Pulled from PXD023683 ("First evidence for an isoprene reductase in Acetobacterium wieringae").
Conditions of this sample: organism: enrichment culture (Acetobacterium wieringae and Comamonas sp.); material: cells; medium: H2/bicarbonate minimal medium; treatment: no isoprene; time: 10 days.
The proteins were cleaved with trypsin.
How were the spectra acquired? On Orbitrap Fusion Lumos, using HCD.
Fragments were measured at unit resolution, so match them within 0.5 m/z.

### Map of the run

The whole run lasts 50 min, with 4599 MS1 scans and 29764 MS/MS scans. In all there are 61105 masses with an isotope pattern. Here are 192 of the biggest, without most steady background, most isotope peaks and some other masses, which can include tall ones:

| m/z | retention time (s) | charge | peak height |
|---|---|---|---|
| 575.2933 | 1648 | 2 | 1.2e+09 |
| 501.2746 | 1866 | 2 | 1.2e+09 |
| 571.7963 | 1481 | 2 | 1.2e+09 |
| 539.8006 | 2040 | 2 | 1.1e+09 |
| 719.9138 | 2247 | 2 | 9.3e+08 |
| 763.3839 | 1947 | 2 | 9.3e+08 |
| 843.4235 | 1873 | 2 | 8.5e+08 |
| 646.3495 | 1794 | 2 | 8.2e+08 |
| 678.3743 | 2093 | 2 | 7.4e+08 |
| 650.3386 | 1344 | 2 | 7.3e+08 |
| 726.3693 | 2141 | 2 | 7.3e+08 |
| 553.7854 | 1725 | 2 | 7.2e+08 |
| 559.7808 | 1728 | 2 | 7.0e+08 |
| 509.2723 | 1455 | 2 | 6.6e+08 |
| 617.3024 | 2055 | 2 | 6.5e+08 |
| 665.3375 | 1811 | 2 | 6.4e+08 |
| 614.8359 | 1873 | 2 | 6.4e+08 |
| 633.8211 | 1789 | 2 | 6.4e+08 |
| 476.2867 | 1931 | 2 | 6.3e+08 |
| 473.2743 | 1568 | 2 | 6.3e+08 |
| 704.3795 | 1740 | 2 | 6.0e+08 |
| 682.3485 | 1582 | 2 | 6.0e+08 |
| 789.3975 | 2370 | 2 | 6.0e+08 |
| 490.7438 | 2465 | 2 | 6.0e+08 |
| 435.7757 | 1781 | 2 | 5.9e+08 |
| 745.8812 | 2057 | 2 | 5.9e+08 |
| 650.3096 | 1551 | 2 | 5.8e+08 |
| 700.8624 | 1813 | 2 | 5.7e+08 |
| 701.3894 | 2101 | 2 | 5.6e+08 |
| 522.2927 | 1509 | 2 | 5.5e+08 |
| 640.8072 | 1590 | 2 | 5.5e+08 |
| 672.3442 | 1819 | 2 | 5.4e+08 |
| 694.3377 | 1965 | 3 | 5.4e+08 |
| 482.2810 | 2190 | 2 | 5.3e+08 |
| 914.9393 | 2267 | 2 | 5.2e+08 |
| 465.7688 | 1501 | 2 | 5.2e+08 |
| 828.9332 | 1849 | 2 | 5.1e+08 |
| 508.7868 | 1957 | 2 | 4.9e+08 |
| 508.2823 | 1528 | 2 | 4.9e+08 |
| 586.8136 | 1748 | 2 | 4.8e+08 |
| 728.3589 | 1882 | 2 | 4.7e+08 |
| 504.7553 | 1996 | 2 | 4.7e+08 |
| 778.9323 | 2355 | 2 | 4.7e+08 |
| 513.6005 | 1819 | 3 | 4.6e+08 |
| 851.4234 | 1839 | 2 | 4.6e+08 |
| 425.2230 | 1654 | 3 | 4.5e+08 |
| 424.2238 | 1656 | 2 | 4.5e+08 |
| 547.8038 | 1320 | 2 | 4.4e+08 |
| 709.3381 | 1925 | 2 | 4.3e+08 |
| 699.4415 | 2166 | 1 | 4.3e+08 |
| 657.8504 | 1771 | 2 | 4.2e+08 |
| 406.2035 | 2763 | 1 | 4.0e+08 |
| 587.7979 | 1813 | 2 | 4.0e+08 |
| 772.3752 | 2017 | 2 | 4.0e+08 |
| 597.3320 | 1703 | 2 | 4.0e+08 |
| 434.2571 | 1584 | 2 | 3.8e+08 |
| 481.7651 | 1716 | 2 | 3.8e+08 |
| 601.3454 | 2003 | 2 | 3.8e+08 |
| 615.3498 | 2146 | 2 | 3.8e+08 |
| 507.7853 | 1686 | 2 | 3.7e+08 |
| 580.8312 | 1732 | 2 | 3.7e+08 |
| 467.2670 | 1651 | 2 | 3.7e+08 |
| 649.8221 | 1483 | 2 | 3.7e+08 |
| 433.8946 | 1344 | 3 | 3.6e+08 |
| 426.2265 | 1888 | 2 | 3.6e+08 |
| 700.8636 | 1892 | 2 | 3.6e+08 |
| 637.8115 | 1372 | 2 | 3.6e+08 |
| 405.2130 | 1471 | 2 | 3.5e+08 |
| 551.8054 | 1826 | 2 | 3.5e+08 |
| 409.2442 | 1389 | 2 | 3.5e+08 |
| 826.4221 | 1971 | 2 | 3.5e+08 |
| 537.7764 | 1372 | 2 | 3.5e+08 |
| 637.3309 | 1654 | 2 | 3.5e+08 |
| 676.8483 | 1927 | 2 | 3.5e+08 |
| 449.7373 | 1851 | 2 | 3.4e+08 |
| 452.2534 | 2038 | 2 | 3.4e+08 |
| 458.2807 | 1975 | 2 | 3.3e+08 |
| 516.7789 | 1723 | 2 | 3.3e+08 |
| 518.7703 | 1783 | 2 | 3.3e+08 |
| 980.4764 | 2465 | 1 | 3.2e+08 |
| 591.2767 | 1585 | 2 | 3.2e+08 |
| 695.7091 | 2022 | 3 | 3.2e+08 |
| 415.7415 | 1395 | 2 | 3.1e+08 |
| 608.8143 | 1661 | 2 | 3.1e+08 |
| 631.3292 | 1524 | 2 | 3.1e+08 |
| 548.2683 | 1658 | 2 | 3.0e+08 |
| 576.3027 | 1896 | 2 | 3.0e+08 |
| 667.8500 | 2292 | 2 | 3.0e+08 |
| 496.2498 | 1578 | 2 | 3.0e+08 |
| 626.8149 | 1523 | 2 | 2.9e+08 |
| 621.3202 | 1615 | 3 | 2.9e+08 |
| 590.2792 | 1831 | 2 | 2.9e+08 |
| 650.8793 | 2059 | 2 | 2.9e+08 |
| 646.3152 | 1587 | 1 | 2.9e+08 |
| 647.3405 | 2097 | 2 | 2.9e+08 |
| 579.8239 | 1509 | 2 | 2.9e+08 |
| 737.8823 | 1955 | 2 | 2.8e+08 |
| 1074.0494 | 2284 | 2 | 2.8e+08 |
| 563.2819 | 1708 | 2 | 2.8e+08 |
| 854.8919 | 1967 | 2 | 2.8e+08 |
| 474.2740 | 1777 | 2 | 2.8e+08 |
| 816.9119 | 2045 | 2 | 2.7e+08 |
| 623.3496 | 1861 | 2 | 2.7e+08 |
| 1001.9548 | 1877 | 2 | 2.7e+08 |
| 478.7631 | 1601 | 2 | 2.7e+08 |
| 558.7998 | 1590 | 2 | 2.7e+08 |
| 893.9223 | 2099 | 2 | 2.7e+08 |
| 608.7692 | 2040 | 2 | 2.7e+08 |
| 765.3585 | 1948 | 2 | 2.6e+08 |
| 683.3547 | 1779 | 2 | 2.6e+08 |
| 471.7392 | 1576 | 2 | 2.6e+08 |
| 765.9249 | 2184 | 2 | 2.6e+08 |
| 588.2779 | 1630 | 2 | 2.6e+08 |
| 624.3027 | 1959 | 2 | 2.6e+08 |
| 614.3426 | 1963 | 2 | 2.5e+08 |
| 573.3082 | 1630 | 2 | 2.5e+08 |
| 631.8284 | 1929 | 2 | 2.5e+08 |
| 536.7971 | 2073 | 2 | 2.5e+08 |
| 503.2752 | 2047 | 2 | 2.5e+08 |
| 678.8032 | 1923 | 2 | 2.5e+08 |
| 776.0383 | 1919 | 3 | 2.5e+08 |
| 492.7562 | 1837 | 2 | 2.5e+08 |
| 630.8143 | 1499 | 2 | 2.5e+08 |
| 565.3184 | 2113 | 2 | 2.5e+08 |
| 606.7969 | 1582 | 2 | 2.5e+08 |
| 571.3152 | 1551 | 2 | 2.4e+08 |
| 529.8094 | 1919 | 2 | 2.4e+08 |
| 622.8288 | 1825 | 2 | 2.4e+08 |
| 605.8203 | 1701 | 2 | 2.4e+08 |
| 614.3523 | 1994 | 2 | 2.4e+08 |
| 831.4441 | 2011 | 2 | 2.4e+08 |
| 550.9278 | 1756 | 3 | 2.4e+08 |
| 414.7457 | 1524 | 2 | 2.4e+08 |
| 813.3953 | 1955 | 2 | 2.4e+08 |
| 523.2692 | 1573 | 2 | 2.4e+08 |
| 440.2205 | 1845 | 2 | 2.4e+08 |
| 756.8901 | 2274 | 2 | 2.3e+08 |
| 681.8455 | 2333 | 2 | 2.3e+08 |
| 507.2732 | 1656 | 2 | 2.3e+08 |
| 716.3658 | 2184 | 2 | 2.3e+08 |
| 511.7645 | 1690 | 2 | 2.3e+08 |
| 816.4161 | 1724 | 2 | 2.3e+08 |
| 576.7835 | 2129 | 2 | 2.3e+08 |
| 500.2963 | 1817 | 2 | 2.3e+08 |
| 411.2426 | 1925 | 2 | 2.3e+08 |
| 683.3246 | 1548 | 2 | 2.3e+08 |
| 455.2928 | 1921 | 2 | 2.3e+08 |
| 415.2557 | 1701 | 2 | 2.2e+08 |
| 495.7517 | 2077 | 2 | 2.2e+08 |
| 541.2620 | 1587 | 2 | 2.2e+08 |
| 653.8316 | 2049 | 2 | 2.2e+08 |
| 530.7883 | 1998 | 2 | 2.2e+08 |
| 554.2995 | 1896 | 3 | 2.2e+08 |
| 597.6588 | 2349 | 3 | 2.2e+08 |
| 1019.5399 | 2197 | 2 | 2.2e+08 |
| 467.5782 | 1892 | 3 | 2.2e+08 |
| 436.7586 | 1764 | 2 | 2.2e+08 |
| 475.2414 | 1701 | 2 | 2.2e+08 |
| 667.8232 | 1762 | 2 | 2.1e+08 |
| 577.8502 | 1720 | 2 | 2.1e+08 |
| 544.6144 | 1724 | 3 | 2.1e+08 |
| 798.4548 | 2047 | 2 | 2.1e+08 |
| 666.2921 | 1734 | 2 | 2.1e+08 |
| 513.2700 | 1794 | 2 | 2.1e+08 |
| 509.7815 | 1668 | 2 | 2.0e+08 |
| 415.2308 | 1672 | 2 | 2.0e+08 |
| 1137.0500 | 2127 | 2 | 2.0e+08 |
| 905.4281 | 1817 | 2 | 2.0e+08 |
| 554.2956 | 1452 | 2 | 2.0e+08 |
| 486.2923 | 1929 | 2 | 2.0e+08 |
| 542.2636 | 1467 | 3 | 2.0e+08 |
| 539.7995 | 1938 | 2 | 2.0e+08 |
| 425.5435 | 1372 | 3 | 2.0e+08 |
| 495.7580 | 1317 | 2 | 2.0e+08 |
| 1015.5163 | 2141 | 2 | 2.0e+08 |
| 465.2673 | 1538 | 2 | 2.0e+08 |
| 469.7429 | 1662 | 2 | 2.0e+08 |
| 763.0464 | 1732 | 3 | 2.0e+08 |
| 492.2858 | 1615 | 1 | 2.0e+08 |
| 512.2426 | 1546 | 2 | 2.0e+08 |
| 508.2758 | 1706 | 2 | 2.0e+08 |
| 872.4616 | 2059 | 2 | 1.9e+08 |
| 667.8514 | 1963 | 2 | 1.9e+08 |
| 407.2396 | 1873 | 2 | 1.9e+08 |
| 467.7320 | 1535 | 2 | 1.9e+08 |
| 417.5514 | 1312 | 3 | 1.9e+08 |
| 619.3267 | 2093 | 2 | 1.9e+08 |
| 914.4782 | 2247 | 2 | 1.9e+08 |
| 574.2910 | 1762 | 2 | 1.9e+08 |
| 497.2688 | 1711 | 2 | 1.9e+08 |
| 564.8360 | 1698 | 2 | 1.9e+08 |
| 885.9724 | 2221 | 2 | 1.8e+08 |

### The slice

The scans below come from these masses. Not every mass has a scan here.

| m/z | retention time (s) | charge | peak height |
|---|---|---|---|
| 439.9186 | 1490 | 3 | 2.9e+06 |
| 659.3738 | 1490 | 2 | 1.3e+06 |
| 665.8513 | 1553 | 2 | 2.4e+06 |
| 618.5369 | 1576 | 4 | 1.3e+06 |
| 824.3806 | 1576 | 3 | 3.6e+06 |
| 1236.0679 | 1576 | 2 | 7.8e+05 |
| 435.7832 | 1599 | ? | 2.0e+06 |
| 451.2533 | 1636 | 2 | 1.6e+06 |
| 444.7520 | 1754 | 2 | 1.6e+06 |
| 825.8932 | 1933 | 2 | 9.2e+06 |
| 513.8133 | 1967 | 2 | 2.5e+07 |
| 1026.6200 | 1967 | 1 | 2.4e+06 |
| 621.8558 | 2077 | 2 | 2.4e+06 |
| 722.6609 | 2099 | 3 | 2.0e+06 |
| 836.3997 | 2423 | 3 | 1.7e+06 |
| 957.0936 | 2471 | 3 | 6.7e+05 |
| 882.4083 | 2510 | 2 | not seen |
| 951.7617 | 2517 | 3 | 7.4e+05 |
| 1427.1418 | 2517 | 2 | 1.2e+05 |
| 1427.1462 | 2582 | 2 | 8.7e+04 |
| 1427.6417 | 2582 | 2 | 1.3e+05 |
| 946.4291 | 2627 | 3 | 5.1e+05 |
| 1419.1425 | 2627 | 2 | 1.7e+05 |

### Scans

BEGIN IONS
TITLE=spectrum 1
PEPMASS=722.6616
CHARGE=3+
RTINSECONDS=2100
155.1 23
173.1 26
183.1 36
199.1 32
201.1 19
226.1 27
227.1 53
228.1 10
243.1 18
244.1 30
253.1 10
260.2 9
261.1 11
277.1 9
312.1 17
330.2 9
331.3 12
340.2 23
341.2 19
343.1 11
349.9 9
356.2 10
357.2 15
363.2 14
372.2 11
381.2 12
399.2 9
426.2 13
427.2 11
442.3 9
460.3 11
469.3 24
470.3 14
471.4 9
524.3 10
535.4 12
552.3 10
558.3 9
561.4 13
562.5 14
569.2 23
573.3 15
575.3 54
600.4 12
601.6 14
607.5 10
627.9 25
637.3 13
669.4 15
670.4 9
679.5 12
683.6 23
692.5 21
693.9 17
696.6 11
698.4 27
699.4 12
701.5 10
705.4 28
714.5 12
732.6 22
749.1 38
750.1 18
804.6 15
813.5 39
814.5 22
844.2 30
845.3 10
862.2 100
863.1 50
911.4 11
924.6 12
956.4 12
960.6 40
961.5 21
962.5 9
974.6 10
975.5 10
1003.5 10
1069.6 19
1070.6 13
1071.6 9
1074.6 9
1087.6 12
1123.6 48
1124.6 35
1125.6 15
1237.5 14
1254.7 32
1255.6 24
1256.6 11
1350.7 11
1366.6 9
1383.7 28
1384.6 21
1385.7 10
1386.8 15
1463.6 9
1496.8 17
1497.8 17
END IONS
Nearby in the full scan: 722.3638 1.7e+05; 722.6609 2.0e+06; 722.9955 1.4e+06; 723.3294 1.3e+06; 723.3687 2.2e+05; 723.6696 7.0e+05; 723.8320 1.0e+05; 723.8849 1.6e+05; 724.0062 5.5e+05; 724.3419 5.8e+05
Annotation:
260.2 y2
331.3 y3
460.3 y4
561.4 y5
698.4 y6
349.9 y6++
813.5 y7
960.6 y8
1123.6 y9
562.5 y9++
1254.7 y10
627.9 y10++
1383.7 y11
692.5 y11++
1496.8 y12
749.1 y12++
862.2 y14++
575.3 y14+++
201.1 b2
330.2 b3
442.3 y4-H2O
183.1 b2-H2O
312.1 b3-H2O
426.2 b4-H2O
173.1 a2
699.4 y6 iso1
814.5 y7 iso1
961.5 y8 iso1
1124.6 y9 iso1
1255.6 y10 iso1
1384.6 y11 iso1
1497.8 y12 iso1
First choice: EAENPELEMYFDHTEAIK
ID confidence: 0.99
Alternative assignments: nothing close

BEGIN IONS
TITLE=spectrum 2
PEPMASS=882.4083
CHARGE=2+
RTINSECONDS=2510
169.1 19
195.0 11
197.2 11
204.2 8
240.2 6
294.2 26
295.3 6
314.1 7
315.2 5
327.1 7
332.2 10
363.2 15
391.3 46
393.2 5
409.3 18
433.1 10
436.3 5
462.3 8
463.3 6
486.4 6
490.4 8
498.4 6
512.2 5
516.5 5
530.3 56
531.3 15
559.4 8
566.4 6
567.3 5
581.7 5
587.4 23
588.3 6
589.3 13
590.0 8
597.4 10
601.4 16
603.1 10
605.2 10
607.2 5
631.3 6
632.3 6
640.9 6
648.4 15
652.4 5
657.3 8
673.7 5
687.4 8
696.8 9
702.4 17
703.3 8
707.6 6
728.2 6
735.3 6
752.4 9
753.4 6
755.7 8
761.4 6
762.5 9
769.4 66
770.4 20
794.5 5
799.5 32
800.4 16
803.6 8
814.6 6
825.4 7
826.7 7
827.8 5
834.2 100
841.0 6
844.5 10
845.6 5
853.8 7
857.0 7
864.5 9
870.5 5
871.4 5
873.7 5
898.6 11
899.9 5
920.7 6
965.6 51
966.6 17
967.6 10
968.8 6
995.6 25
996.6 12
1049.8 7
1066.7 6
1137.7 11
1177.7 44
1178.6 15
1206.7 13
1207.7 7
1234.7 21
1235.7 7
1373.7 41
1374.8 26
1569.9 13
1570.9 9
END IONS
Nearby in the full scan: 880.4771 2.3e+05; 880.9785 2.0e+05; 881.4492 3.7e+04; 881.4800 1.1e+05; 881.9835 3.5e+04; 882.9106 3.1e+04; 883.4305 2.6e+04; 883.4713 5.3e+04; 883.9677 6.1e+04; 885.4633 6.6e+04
Annotation: no assignments
First choice: no confident match

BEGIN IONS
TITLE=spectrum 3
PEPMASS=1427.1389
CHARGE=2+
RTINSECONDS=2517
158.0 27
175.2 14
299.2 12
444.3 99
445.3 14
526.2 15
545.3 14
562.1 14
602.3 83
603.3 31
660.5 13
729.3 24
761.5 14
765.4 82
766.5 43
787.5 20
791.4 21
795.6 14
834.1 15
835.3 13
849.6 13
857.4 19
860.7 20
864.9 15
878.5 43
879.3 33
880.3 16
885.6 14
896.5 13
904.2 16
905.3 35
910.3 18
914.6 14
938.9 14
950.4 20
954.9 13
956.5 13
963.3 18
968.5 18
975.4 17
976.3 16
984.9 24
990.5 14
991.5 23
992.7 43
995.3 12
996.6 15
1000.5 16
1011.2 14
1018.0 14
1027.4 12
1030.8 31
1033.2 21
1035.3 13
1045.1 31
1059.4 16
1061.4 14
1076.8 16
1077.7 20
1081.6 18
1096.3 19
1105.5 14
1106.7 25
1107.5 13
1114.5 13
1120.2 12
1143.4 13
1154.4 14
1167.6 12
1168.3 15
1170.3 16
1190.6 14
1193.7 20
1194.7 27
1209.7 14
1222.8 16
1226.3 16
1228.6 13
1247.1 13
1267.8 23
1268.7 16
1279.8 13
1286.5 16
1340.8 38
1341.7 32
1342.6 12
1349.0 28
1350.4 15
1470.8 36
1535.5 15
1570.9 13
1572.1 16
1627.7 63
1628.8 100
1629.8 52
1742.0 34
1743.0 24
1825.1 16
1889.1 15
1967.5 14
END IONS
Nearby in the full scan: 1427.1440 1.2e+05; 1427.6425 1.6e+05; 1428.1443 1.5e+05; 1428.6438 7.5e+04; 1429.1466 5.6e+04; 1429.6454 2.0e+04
Annotation:
175.2 y1
444.3 y4
545.3 y5
602.3 y6
765.4 y7
878.5 y8
991.5 y9
1106.7 y10
1193.7 y11
1340.8 y12
1570.9 y14
1627.7 y15
1045.1 y20++
1267.8 y24++
445.3 y4 iso1
603.3 y6 iso1
766.5 y7 iso1
1341.7 y12 iso1
First choice: TSMSDGWGGSM(ox)IGTEFSDILYGTPTAR
ID confidence: 0.95
Alternative assignments: nothing close

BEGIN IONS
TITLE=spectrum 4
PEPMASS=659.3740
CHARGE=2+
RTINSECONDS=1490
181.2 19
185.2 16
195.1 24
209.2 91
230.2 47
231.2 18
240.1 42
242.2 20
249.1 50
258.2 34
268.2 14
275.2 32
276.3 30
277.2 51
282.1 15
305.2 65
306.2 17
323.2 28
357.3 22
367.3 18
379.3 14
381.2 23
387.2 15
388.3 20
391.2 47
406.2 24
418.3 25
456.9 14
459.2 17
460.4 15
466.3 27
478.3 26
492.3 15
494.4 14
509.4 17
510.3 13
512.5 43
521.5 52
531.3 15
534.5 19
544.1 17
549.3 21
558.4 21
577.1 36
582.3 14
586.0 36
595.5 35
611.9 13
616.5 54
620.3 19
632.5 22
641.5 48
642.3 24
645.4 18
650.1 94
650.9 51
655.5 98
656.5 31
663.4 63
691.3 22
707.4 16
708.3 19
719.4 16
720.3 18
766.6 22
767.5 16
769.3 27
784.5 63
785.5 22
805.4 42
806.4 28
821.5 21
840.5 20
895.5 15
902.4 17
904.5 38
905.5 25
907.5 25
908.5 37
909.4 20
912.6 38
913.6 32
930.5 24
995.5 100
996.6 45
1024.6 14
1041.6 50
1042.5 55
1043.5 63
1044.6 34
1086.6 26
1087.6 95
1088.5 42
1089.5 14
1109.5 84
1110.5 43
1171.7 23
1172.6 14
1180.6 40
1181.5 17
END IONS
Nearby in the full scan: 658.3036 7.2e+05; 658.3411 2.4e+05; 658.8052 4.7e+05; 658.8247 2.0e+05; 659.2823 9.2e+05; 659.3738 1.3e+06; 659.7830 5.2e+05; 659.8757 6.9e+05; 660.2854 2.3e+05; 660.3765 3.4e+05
Annotation:
275.2 y2
388.3 y3
459.2 y4
558.4 y5
655.5 y6
784.5 y7
912.6 y8
1041.6 y9
521.5 y9++
586.0 y10++
277.2 b2
406.2 b3
663.4 b5
930.5 b8
1043.5 b9
1171.7 b10
645.4 b5-H2O
249.1 a2
456.9 y8++ or b8-H2O++
650.1 p-H2O++
656.5 y6 iso1
785.5 y7 iso1
1044.6 b9 iso1
1172.6 b10 iso1
First choice: FEEKEPVALKK
ID confidence: 0.99
Alternative assignments: nothing close

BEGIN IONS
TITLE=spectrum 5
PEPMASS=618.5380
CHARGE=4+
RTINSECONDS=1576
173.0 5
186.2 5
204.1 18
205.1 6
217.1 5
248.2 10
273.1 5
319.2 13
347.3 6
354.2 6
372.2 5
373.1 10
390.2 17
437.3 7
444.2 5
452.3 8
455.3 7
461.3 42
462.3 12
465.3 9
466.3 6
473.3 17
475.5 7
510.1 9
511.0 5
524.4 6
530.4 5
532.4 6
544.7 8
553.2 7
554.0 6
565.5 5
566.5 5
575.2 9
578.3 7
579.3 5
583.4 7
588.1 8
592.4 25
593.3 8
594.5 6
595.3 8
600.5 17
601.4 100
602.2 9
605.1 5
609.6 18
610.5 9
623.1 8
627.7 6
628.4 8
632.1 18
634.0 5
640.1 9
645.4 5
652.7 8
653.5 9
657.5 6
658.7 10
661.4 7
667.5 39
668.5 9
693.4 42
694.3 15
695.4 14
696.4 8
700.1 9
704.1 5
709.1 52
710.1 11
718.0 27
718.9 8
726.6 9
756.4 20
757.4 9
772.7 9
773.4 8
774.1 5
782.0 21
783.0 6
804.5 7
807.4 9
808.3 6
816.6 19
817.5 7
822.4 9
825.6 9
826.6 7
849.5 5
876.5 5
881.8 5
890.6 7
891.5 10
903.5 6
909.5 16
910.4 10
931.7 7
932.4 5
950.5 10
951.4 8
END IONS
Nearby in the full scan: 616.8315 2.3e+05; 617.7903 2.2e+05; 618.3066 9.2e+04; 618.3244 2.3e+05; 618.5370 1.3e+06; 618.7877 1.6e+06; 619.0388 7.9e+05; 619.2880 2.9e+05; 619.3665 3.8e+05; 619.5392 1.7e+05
Annotation:
204.1 y2
319.2 y3
390.2 y4
461.3 y5
592.4 y6
693.4 y7
822.4 y8
909.5 y9
465.3 b4
628.4 b5
756.4 b6
632.1 b11++
667.5 b12++
718.0 b13++
782.0 b14++
825.6 b15++
186.2 y2-H2O
444.2 y5-NH3
709.1 b13-H2O++
816.6 b15-H2O++
462.3 y5 iso1
593.3 y6 iso1
694.3 y7 iso1
757.4 b6 iso1
First choice: LDVHYQPGHTNATQSETMAADGK
ID confidence: 0.99
Alternative assignments: nothing close

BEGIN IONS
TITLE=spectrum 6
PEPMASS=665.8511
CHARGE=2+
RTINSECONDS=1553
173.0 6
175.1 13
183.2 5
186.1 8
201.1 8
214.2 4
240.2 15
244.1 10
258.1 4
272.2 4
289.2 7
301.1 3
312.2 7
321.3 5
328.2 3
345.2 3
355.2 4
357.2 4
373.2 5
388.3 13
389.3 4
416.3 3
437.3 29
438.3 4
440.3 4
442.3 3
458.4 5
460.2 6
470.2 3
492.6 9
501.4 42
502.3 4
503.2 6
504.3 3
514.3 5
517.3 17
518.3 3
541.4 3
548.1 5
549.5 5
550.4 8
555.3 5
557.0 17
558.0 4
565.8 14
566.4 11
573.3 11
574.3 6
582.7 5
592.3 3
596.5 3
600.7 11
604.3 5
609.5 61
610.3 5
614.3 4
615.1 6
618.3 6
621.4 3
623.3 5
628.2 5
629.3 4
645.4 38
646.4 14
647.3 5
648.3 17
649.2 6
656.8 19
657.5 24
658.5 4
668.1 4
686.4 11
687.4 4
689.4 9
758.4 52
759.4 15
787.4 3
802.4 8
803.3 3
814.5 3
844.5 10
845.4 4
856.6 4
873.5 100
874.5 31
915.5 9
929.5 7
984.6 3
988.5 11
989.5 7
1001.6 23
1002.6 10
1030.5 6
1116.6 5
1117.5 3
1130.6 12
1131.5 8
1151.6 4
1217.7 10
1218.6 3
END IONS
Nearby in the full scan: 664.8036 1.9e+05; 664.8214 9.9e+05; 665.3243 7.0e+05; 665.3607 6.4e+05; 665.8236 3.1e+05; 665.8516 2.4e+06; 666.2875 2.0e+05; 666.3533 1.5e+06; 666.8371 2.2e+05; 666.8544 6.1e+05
Annotation:
175.1 y1
289.2 y2
388.3 y3
517.3 y4
645.4 y5
758.4 y6
873.5 y7
437.3 y7++
1001.6 y8
501.4 y8++
1130.6 y9
565.8 y9++
1217.7 y10
609.5 y10++
201.1 b2
458.4 b4
573.3 b5
686.4 b6
814.5 b7
272.2 y2-NH3
984.6 y8-NH3
557.0 y9-H2O++
183.2 b2-H2O
312.2 b3-H2O
440.3 b4-H2O
555.3 b5-H2O
915.5 a8
656.8 p-H2O++
389.3 y3 iso1
518.3 y4 iso1
574.3 b5 iso1
646.4 y5 iso1
687.4 b6 iso1
759.4 y6 iso1
874.5 y7 iso1
1002.6 y8 iso1
1131.5 y9 iso1
1218.6 y10 iso1
First choice: LSEKDIQEVNR
ID confidence: 0.99
Alternative assignments: nothing close

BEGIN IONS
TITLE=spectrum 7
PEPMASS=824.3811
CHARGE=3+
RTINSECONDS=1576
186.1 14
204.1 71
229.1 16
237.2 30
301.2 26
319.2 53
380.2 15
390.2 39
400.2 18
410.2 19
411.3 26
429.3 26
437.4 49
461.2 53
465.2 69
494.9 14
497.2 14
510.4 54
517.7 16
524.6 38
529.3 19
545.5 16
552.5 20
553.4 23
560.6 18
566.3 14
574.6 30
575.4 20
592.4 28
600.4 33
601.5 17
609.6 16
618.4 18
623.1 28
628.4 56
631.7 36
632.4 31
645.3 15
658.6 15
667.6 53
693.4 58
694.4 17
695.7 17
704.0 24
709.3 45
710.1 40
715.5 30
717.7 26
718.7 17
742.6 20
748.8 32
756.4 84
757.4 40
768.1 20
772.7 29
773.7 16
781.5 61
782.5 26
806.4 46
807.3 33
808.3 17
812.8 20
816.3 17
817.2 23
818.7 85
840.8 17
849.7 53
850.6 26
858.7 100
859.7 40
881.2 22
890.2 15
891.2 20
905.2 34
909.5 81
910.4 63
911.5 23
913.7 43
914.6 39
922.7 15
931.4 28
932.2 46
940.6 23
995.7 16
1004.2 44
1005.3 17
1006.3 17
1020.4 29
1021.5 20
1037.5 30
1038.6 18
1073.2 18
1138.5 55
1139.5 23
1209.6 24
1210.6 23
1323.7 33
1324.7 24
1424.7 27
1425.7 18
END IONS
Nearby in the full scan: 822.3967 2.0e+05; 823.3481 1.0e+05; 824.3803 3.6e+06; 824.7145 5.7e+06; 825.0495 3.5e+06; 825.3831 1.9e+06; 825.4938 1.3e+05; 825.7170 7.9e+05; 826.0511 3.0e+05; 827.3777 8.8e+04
Same neutral mass as scan 5, at another charge and at about the same time. The peaks in common include that scan's b12++, y2, y3, y4, y5, y6, y7 and y9.
Annotation:
204.1 y2
319.2 y3
390.2 y4
461.2 y5
592.4 y6
693.4 y7
909.5 y9
1037.5 y10
1138.5 y11
1209.6 y12
1323.7 y13
1424.7 y14
781.5 y15++
858.7 y17++
922.7 y18++
1004.2 y19++
748.8 y21+++
229.1 b2
465.2 b4
628.4 b5
756.4 b6
524.6 b9++
631.7 b11++
667.6 b12++
890.2 b16++
940.6 b17++
186.1 y2-H2O
301.2 y3-H2O
1020.4 y10-NH3
704.0 y14-H2O++
931.4 b17-H2O++
818.7 p-H2O+++
694.4 y7 iso1
757.4 b6 iso1
1021.5 y10-NH3 iso1
1038.6 y10 iso1
1139.5 y11 iso1
1324.7 y13 iso1
1425.7 y14 iso1
First choice: LDVHYQPGHTNATQSETMAADGK
ID confidence: 0.99
Alternative assignments: nothing close

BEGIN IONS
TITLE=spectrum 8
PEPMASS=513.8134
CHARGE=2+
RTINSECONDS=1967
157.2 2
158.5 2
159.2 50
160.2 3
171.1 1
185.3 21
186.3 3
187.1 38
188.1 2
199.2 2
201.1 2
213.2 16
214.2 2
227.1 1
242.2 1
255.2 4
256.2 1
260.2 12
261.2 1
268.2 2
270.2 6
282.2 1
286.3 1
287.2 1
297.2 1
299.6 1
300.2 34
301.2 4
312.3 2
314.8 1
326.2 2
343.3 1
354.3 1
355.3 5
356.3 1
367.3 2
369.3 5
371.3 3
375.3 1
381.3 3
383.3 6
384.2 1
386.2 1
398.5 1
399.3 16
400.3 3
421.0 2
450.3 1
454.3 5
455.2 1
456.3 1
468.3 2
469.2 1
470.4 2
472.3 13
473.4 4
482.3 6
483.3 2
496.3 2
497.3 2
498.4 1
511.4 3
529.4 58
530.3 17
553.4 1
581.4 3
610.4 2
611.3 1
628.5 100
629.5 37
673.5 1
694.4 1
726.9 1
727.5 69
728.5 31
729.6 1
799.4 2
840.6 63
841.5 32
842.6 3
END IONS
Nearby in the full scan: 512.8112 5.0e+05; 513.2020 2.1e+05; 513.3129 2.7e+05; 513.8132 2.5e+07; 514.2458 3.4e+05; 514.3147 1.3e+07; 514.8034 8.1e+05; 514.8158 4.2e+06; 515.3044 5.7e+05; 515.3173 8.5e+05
Annotation:
260.2 y2
472.3 y4
529.4 y5
628.5 y6
727.5 y7
840.6 y8
187.1 b2
300.2 b3
399.3 b4
454.3 y4-H2O
511.4 y5-H2O
610.4 y6-H2O
381.3 b4-H2O
159.2 a2
371.3 a4
400.3 b4 iso1
473.4 y4 iso1
530.3 y5 iso1
611.3 y6-H2O iso1
629.5 y6 iso1
728.5 y7 iso1
841.5 y8 iso1
First choice: SVIVVGPDLK
ID confidence: 0.99
Alternative assignments: nothing close

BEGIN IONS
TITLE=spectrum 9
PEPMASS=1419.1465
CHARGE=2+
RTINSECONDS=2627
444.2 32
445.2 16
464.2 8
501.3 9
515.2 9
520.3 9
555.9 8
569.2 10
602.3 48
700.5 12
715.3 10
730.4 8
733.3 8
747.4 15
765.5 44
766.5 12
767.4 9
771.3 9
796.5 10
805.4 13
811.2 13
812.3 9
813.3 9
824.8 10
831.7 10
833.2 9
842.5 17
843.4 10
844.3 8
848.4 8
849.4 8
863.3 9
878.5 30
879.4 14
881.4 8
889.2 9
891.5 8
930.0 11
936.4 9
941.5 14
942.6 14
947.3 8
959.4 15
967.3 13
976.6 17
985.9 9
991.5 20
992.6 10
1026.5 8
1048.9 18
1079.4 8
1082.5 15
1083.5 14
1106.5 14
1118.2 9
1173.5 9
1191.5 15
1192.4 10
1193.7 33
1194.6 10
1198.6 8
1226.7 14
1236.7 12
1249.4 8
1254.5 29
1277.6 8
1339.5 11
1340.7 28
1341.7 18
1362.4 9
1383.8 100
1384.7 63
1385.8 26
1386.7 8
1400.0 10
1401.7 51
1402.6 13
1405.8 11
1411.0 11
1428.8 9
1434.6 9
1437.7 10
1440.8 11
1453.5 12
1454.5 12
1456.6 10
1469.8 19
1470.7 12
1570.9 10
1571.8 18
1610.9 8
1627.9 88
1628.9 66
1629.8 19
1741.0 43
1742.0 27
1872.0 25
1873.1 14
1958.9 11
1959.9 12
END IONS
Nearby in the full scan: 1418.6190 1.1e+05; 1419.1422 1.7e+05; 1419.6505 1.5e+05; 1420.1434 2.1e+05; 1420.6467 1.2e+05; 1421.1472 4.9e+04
Compared with scan 3, this peptide measures about 15.98 Da lighter. Recurring here: that scan's y7, y8, y9, y10, y11, y12, y14 and y15.
Annotation:
444.2 y4
602.3 y6
765.5 y7
878.5 y8
991.5 y9
1106.5 y10
1193.7 y11
1340.7 y12
1469.8 y13
1570.9 y14
1627.9 y15
1741.0 y16
1872.0 y17
1958.9 y18
1610.9 y15-NH3
1079.4 b11-H2O
1249.4 b13-H2O
747.4 b7-H2O or y7-H2O
766.5 y7 iso1
992.6 y9 iso1
1194.6 y11 iso1
1341.7 y12 iso1
1470.7 y13 iso1
1628.9 y15 iso1
1742.0 y16 iso1
1873.1 y17 iso1
First choice: TSMSDGWGGSMIGTEFSDILYGTPTAR
ID confidence: 0.99
Alternative assignments: nothing close

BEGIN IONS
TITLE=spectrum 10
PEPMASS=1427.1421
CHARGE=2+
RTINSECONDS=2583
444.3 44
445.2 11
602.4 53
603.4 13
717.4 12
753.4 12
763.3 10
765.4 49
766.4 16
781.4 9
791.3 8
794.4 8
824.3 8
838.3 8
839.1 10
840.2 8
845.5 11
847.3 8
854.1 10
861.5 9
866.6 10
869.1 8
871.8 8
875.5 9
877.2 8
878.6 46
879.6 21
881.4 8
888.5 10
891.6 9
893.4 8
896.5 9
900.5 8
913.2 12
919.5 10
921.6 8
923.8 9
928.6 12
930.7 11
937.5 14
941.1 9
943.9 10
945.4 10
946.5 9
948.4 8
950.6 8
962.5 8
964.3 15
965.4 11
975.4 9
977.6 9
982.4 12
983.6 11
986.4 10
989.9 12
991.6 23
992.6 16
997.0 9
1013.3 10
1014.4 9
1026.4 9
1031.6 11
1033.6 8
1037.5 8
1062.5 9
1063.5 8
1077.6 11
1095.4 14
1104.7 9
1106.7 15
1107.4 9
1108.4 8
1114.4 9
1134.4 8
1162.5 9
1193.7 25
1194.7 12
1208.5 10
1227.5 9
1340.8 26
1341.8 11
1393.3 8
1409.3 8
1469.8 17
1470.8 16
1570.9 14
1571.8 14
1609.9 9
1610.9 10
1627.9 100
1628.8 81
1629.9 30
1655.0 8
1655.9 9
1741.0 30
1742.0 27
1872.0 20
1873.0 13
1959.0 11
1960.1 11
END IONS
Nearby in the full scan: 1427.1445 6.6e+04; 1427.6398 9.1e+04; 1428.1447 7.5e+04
The same precursor as scan 3. A modification may sit on another residue here, which would move the fragments between the two sites. Shared peaks include that scan's y7, y8, y9, y10, y11, y12, y14 and y15.
Annotation:
444.3 y4
602.4 y6
765.4 y7
878.6 y8
991.6 y9
1106.7 y10
1193.7 y11
1340.8 y12
1469.8 y13
1570.9 y14
1627.9 y15
1741.0 y16
1872.0 y17
1959.0 y18
781.4 b7
838.3 b8
982.4 b10
861.5 y8-NH3
1609.9 y15-H2O
763.3 b7-H2O
1095.4 b11-H2O
1208.5 b12-H2O
753.4 a7
445.2 y4 iso1
603.4 y6 iso1
766.4 y7 iso1
879.6 y8 iso1
992.6 y9 iso1
1194.7 y11 iso1
1341.8 y12 iso1
1470.8 y13 iso1
1571.8 y14 iso1
1628.8 y15 iso1
1742.0 y16 iso1
1873.0 y17 iso1
1960.1 y18 iso1
First choice: TSM(ox)SDGWGGSMIGTEFSDILYGTPTAR
ID confidence: 0.98
Alternative assignments: nothing close

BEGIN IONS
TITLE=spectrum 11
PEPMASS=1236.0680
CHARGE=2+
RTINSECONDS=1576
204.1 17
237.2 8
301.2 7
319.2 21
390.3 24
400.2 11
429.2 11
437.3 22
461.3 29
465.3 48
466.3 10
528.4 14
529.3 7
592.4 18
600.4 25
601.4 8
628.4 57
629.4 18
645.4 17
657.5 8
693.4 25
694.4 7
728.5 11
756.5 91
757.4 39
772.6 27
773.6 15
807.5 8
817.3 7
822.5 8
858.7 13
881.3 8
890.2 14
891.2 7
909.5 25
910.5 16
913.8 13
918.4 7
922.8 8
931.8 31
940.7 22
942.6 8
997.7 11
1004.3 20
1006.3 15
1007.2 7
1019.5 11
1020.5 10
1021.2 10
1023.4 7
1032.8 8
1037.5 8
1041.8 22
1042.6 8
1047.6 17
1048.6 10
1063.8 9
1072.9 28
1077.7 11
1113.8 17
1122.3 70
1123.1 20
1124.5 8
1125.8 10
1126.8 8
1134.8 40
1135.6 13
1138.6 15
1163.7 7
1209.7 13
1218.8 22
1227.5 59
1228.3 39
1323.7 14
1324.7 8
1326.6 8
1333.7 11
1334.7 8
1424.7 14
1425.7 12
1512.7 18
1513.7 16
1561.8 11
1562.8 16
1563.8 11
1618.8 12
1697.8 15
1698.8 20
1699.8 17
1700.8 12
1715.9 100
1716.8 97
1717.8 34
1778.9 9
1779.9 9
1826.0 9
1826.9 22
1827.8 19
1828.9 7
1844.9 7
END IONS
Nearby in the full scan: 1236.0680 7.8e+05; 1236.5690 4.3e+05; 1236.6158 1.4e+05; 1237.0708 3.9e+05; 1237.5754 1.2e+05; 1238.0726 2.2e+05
Same neutral mass as scan 7, in a different charge state and at about the same time. Recurring here: scan 7's y10, y11, y12, y13, y14, y17++, y18++ and y19++.
Annotation:
204.1 y2
319.2 y3
390.3 y4
461.3 y5
592.4 y6
693.4 y7
822.5 y8
909.5 y9
1037.5 y10
1138.6 y11
1209.7 y12
1323.7 y13
1424.7 y14
1561.8 y15
1618.8 y16
1715.9 y17
858.7 y17++
922.8 y18++
1004.3 y19++
1122.3 y21++
465.3 b4
628.4 b5
756.5 b6
910.5 b8
1047.6 b9
1333.7 b12
1562.8 b14
1778.9 b16
940.7 b17++
1134.8 b21++
301.2 y3-H2O
1697.8 y17-H2O
1698.8 y17-NH3
1826.9 y18-NH3
437.3 a4
600.4 a5
728.5 a6
1019.5 a9 or y10-H2O
1227.5 p-H2O++
466.3 b4 iso1
629.4 b5 iso1
694.4 y7 iso1
757.4 b6 iso1
1048.6 b9 iso1
1324.7 y13 iso1
1334.7 b12 iso1
1425.7 y14 iso1
1563.8 b14 iso1
1699.8 y17-NH3 iso1
1716.8 y17 iso1
1779.9 b16 iso1
1827.8 y18-NH3 iso1
First choice: LDVHYQPGHTNATQSETMAADGK
ID confidence: 0.99
Alternative assignments: nothing close

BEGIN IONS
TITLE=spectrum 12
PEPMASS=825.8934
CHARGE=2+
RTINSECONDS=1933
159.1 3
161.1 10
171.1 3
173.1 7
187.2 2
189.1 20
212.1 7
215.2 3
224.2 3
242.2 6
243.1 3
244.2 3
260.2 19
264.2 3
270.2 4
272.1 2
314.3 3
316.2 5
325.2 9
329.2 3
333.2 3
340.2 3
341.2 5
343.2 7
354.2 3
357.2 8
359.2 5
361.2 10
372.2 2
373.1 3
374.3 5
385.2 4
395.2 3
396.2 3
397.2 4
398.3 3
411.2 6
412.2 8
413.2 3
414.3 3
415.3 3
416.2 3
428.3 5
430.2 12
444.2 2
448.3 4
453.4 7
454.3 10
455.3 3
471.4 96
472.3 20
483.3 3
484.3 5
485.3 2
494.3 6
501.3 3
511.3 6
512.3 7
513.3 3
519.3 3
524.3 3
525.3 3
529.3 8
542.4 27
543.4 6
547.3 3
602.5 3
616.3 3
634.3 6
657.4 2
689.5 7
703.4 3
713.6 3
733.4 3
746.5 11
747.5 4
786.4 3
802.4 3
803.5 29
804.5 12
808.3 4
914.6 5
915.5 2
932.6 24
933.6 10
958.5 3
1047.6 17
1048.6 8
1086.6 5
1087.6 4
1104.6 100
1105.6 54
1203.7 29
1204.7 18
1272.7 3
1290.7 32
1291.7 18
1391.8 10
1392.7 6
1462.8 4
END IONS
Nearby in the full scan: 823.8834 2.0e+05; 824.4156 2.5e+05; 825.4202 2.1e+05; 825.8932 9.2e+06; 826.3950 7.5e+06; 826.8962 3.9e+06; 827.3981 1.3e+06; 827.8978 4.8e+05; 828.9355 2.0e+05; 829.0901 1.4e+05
Annotation:
374.3 y3
471.4 y4
542.4 y5
689.5 y6
746.5 y7
803.5 y8
932.6 y9
1047.6 y10
1104.6 y11
1203.7 y12
1290.7 y13
1391.8 y14
1462.8 y15
189.1 b2
361.2 b4
448.3 b5
547.3 b6
453.4 y4-H2O
454.3 y4-NH3
525.3 y5-NH3
914.6 y9-H2O
1086.6 y11-H2O
1272.7 y13-H2O
171.1 b2-H2O
343.2 b4-H2O
430.2 b5-H2O
529.3 b6-H2O
161.1 a2
333.2 a4
519.3 a6
260.2 b3 or y2
455.3 y4-NH3 iso1
472.3 y4 iso1
543.4 y5 iso1
747.5 y7 iso1
804.5 y8 iso1
933.6 y9 iso1
1048.6 y10 iso1
1105.6 y11 iso1
1204.7 y12 iso1
1291.7 y13 iso1
1392.7 y14 iso1
First choice: GMATSVGDEGGFAPNLK
ID confidence: 0.99
Alternative assignments: nothing close

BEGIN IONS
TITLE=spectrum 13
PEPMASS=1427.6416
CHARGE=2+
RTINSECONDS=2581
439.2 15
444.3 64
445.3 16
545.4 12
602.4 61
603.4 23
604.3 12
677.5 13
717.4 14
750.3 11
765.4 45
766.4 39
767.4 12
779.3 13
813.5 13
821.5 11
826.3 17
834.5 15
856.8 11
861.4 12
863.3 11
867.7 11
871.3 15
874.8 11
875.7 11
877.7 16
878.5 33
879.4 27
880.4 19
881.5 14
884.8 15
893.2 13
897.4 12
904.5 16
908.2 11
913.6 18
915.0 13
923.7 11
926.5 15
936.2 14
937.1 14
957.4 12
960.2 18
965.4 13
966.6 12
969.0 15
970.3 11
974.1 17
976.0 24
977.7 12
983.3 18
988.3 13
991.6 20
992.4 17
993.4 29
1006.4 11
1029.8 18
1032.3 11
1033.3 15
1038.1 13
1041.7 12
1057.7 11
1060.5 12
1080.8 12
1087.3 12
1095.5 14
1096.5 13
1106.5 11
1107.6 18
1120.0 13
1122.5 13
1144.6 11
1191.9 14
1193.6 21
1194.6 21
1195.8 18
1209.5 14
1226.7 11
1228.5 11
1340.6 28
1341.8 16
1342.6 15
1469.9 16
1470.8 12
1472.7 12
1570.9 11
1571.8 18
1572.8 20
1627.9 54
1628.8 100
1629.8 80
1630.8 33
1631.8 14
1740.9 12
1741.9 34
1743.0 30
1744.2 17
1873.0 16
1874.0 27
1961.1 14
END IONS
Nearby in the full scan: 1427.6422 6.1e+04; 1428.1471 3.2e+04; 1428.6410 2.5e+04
Annotation:
444.3 y4
545.4 y5
602.4 y6
765.4 y7
878.5 y8
991.6 y9
1106.5 y10
1193.6 y11
1340.6 y12
1469.9 y13
1570.9 y14
1627.9 y15
1740.9 y16
1095.5 b11-H2O
445.3 y4 iso1
603.4 y6 iso1
1341.8 y12 iso1
1470.8 y13 iso1
First choice: TSM(ox)SDGWGGSMIGTEFSDILYGTPTAR via the M+1 peak
ID confidence: 0.75
Alternative assignments: TSMSDGWGGSM(ox)IGTEFSDILYGTPTAR via the M+1 peak (0.20)
The fragments leave the site open.

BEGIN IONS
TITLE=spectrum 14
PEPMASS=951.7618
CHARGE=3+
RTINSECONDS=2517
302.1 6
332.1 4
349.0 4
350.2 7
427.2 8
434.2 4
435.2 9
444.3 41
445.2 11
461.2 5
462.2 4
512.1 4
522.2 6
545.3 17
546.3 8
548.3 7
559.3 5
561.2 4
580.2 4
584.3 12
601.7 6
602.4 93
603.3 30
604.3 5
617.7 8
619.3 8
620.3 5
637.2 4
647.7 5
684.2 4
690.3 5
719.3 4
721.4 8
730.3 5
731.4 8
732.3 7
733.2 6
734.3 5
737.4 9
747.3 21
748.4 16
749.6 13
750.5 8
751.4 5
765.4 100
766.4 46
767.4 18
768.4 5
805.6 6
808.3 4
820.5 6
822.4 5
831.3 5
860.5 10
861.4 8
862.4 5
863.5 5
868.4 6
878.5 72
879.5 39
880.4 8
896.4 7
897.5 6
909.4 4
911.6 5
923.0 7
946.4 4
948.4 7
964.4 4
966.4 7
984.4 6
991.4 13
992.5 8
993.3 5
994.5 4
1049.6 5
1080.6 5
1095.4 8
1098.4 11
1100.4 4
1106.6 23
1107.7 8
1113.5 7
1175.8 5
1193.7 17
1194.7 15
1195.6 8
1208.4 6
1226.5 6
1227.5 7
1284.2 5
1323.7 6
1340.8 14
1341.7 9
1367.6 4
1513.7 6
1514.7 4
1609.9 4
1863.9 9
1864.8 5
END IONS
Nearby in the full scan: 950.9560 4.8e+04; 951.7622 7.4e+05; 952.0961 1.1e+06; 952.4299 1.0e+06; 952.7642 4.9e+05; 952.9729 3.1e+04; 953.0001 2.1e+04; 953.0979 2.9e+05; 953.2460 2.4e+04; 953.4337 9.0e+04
The same neutral mass as scan 3, in a different charge state and at about the same time. Recurring here: that scan's y5, y6, y7, y8, y9, y10, y11 and y12.
Annotation:
444.3 y4
545.3 y5
602.4 y6
765.4 y7
878.5 y8
991.4 y9
1106.6 y10
1193.7 y11
1340.8 y12
522.2 b5
822.4 b8
966.4 b10
1113.5 b11
1226.5 b12
1513.7 b15
427.2 y4-NH3
584.3 y6-H2O
860.5 y8-H2O
747.3 b7-H2O
948.4 b10-H2O
1095.4 b11-H2O
737.4 a7
445.2 y4 iso1
546.3 y5 iso1
603.3 y6 iso1
766.4 y7 iso1
992.5 y9 iso1
1107.7 y10 iso1
1194.7 y11 iso1
1341.7 y12 iso1
1514.7 b15 iso1
First choice: TSMSDGWGGSM(ox)IGTEFSDILYGTPTAR
ID confidence: 0.95
Alternative assignments: nothing close

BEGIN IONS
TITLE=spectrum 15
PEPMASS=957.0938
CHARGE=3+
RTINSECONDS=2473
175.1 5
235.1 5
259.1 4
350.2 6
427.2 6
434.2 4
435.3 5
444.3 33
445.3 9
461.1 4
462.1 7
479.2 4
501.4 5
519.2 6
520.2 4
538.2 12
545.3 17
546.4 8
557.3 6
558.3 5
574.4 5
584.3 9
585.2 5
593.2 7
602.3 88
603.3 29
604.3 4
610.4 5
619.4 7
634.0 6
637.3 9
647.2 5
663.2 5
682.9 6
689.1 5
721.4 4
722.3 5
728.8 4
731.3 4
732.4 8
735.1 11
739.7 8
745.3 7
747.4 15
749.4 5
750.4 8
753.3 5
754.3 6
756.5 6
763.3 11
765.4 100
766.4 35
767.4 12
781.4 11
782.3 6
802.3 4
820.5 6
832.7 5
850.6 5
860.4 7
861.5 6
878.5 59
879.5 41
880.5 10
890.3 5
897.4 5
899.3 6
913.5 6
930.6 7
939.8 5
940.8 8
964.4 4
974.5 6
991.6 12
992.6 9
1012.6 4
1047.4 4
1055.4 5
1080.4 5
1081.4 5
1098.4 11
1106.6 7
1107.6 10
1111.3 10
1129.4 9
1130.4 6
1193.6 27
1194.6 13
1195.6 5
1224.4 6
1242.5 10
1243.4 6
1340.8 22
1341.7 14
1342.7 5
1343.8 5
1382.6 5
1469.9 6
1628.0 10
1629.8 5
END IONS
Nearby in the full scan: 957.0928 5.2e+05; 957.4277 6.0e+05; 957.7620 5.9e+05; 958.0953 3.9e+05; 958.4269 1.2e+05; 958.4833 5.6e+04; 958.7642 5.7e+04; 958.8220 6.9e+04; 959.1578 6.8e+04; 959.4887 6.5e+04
Compared with scan 10, this peptide measures about 15.99 Da heavier. Recurring here: that scan's y7, y8, y9, y10, y11, y12, y13 and y15.
Annotation:
175.1 y1
444.3 y4
545.3 y5
602.3 y6
765.4 y7
878.5 y8
991.6 y9
1106.6 y10
1193.6 y11
1340.8 y12
1469.9 y13
1628.0 y15
538.2 b5
781.4 b7
1129.4 b11
1242.5 b12
427.2 y4-NH3
584.3 y6-H2O
747.4 y7-H2O
763.3 b7-H2O
964.4 b10-H2O
1111.3 b11-H2O
1382.6 b14-H2O
753.3 a7
445.3 y4 iso1
546.4 y5 iso1
603.3 y6 iso1
766.4 y7 iso1
782.3 b7 iso1
879.5 y8 iso1
992.6 y9 iso1
1130.4 b11 iso1
1194.6 y11 iso1
1243.4 b12 iso1
1341.7 y12 iso1
First choice: TSM(ox)SDGWGGSM(ox)IGTEFSDILYGTPTAR
ID confidence: 0.99
Alternative assignments: nothing close

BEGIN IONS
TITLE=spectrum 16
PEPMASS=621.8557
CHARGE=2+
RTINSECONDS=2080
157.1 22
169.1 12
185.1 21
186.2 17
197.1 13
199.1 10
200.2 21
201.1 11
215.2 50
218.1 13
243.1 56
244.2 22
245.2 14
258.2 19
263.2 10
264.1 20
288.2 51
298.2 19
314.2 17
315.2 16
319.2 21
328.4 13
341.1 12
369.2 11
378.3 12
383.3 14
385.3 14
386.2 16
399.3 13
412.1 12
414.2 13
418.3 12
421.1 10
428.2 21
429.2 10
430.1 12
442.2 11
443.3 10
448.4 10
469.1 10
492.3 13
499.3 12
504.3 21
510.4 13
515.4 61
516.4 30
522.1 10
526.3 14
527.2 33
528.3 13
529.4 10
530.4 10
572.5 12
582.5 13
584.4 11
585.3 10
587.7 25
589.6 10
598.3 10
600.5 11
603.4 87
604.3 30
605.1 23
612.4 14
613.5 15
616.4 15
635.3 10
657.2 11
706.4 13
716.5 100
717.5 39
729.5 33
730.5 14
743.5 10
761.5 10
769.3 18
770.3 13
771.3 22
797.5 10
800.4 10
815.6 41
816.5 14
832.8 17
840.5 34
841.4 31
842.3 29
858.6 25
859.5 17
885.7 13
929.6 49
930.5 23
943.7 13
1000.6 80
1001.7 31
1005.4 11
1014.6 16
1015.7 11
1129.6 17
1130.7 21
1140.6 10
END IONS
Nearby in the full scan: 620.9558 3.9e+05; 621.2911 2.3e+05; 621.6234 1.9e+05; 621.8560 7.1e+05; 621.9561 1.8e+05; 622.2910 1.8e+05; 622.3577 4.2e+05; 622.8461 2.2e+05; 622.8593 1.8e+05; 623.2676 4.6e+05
Annotation:
288.2 y2
504.3 y4
603.4 y5
716.5 y6
815.6 y7
929.6 y8
1000.6 y9
1129.6 y10
243.1 b2
314.2 b3
428.2 b4
527.2 b5
840.5 b8
386.2 y3-NH3
797.5 y7-H2O
215.2 a2
528.3 b5 iso1
604.3 y5 iso1
717.5 y6 iso1
816.5 y7 iso1
930.5 y8 iso1
1001.7 y9 iso1
First choice: IEANVIVTDLR
ID confidence: 0.99
Alternative assignments: nothing close

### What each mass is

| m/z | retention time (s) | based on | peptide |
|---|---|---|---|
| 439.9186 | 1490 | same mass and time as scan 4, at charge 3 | FEEKEPVALKK |
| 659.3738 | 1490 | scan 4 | FEEKEPVALKK |
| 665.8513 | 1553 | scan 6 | LSEKDIQEVNR |
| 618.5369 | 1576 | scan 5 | LDVHYQPGHTNATQSETMAADGK |
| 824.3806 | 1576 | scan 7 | LDVHYQPGHTNATQSETMAADGK |
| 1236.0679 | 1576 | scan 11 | LDVHYQPGHTNATQSETMAADGK |
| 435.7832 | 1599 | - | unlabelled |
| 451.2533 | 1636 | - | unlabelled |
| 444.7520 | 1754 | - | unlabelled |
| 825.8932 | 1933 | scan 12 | GMATSVGDEGGFAPNLK |
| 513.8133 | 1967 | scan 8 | SVIVVGPDLK |
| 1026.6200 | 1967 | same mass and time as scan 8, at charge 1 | SVIVVGPDLK |
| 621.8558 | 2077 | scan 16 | IEANVIVTDLR |
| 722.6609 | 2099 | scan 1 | EAENPELEMYFDHTEAIK |
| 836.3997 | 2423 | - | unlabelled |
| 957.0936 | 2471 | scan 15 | TSM(ox)SDGWGGSM(ox)IGTEFSDILYGTPTAR |
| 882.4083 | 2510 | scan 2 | unlabelled |
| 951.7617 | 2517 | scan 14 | TSMSDGWGGSM(ox)IGTEFSDILYGTPTAR |
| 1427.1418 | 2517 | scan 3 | TSMSDGWGGSM(ox)IGTEFSDILYGTPTAR |
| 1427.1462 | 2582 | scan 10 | TSM(ox)SDGWGGSMIGTEFSDILYGTPTAR |
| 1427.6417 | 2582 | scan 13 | TSM(ox)SDGWGGSMIGTEFSDILYGTPTAR via the M+1 peak (site uncertain) |
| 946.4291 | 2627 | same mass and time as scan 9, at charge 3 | TSMSDGWGGSMIGTEFSDILYGTPTAR |
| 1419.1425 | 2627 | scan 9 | TSMSDGWGGSMIGTEFSDILYGTPTAR |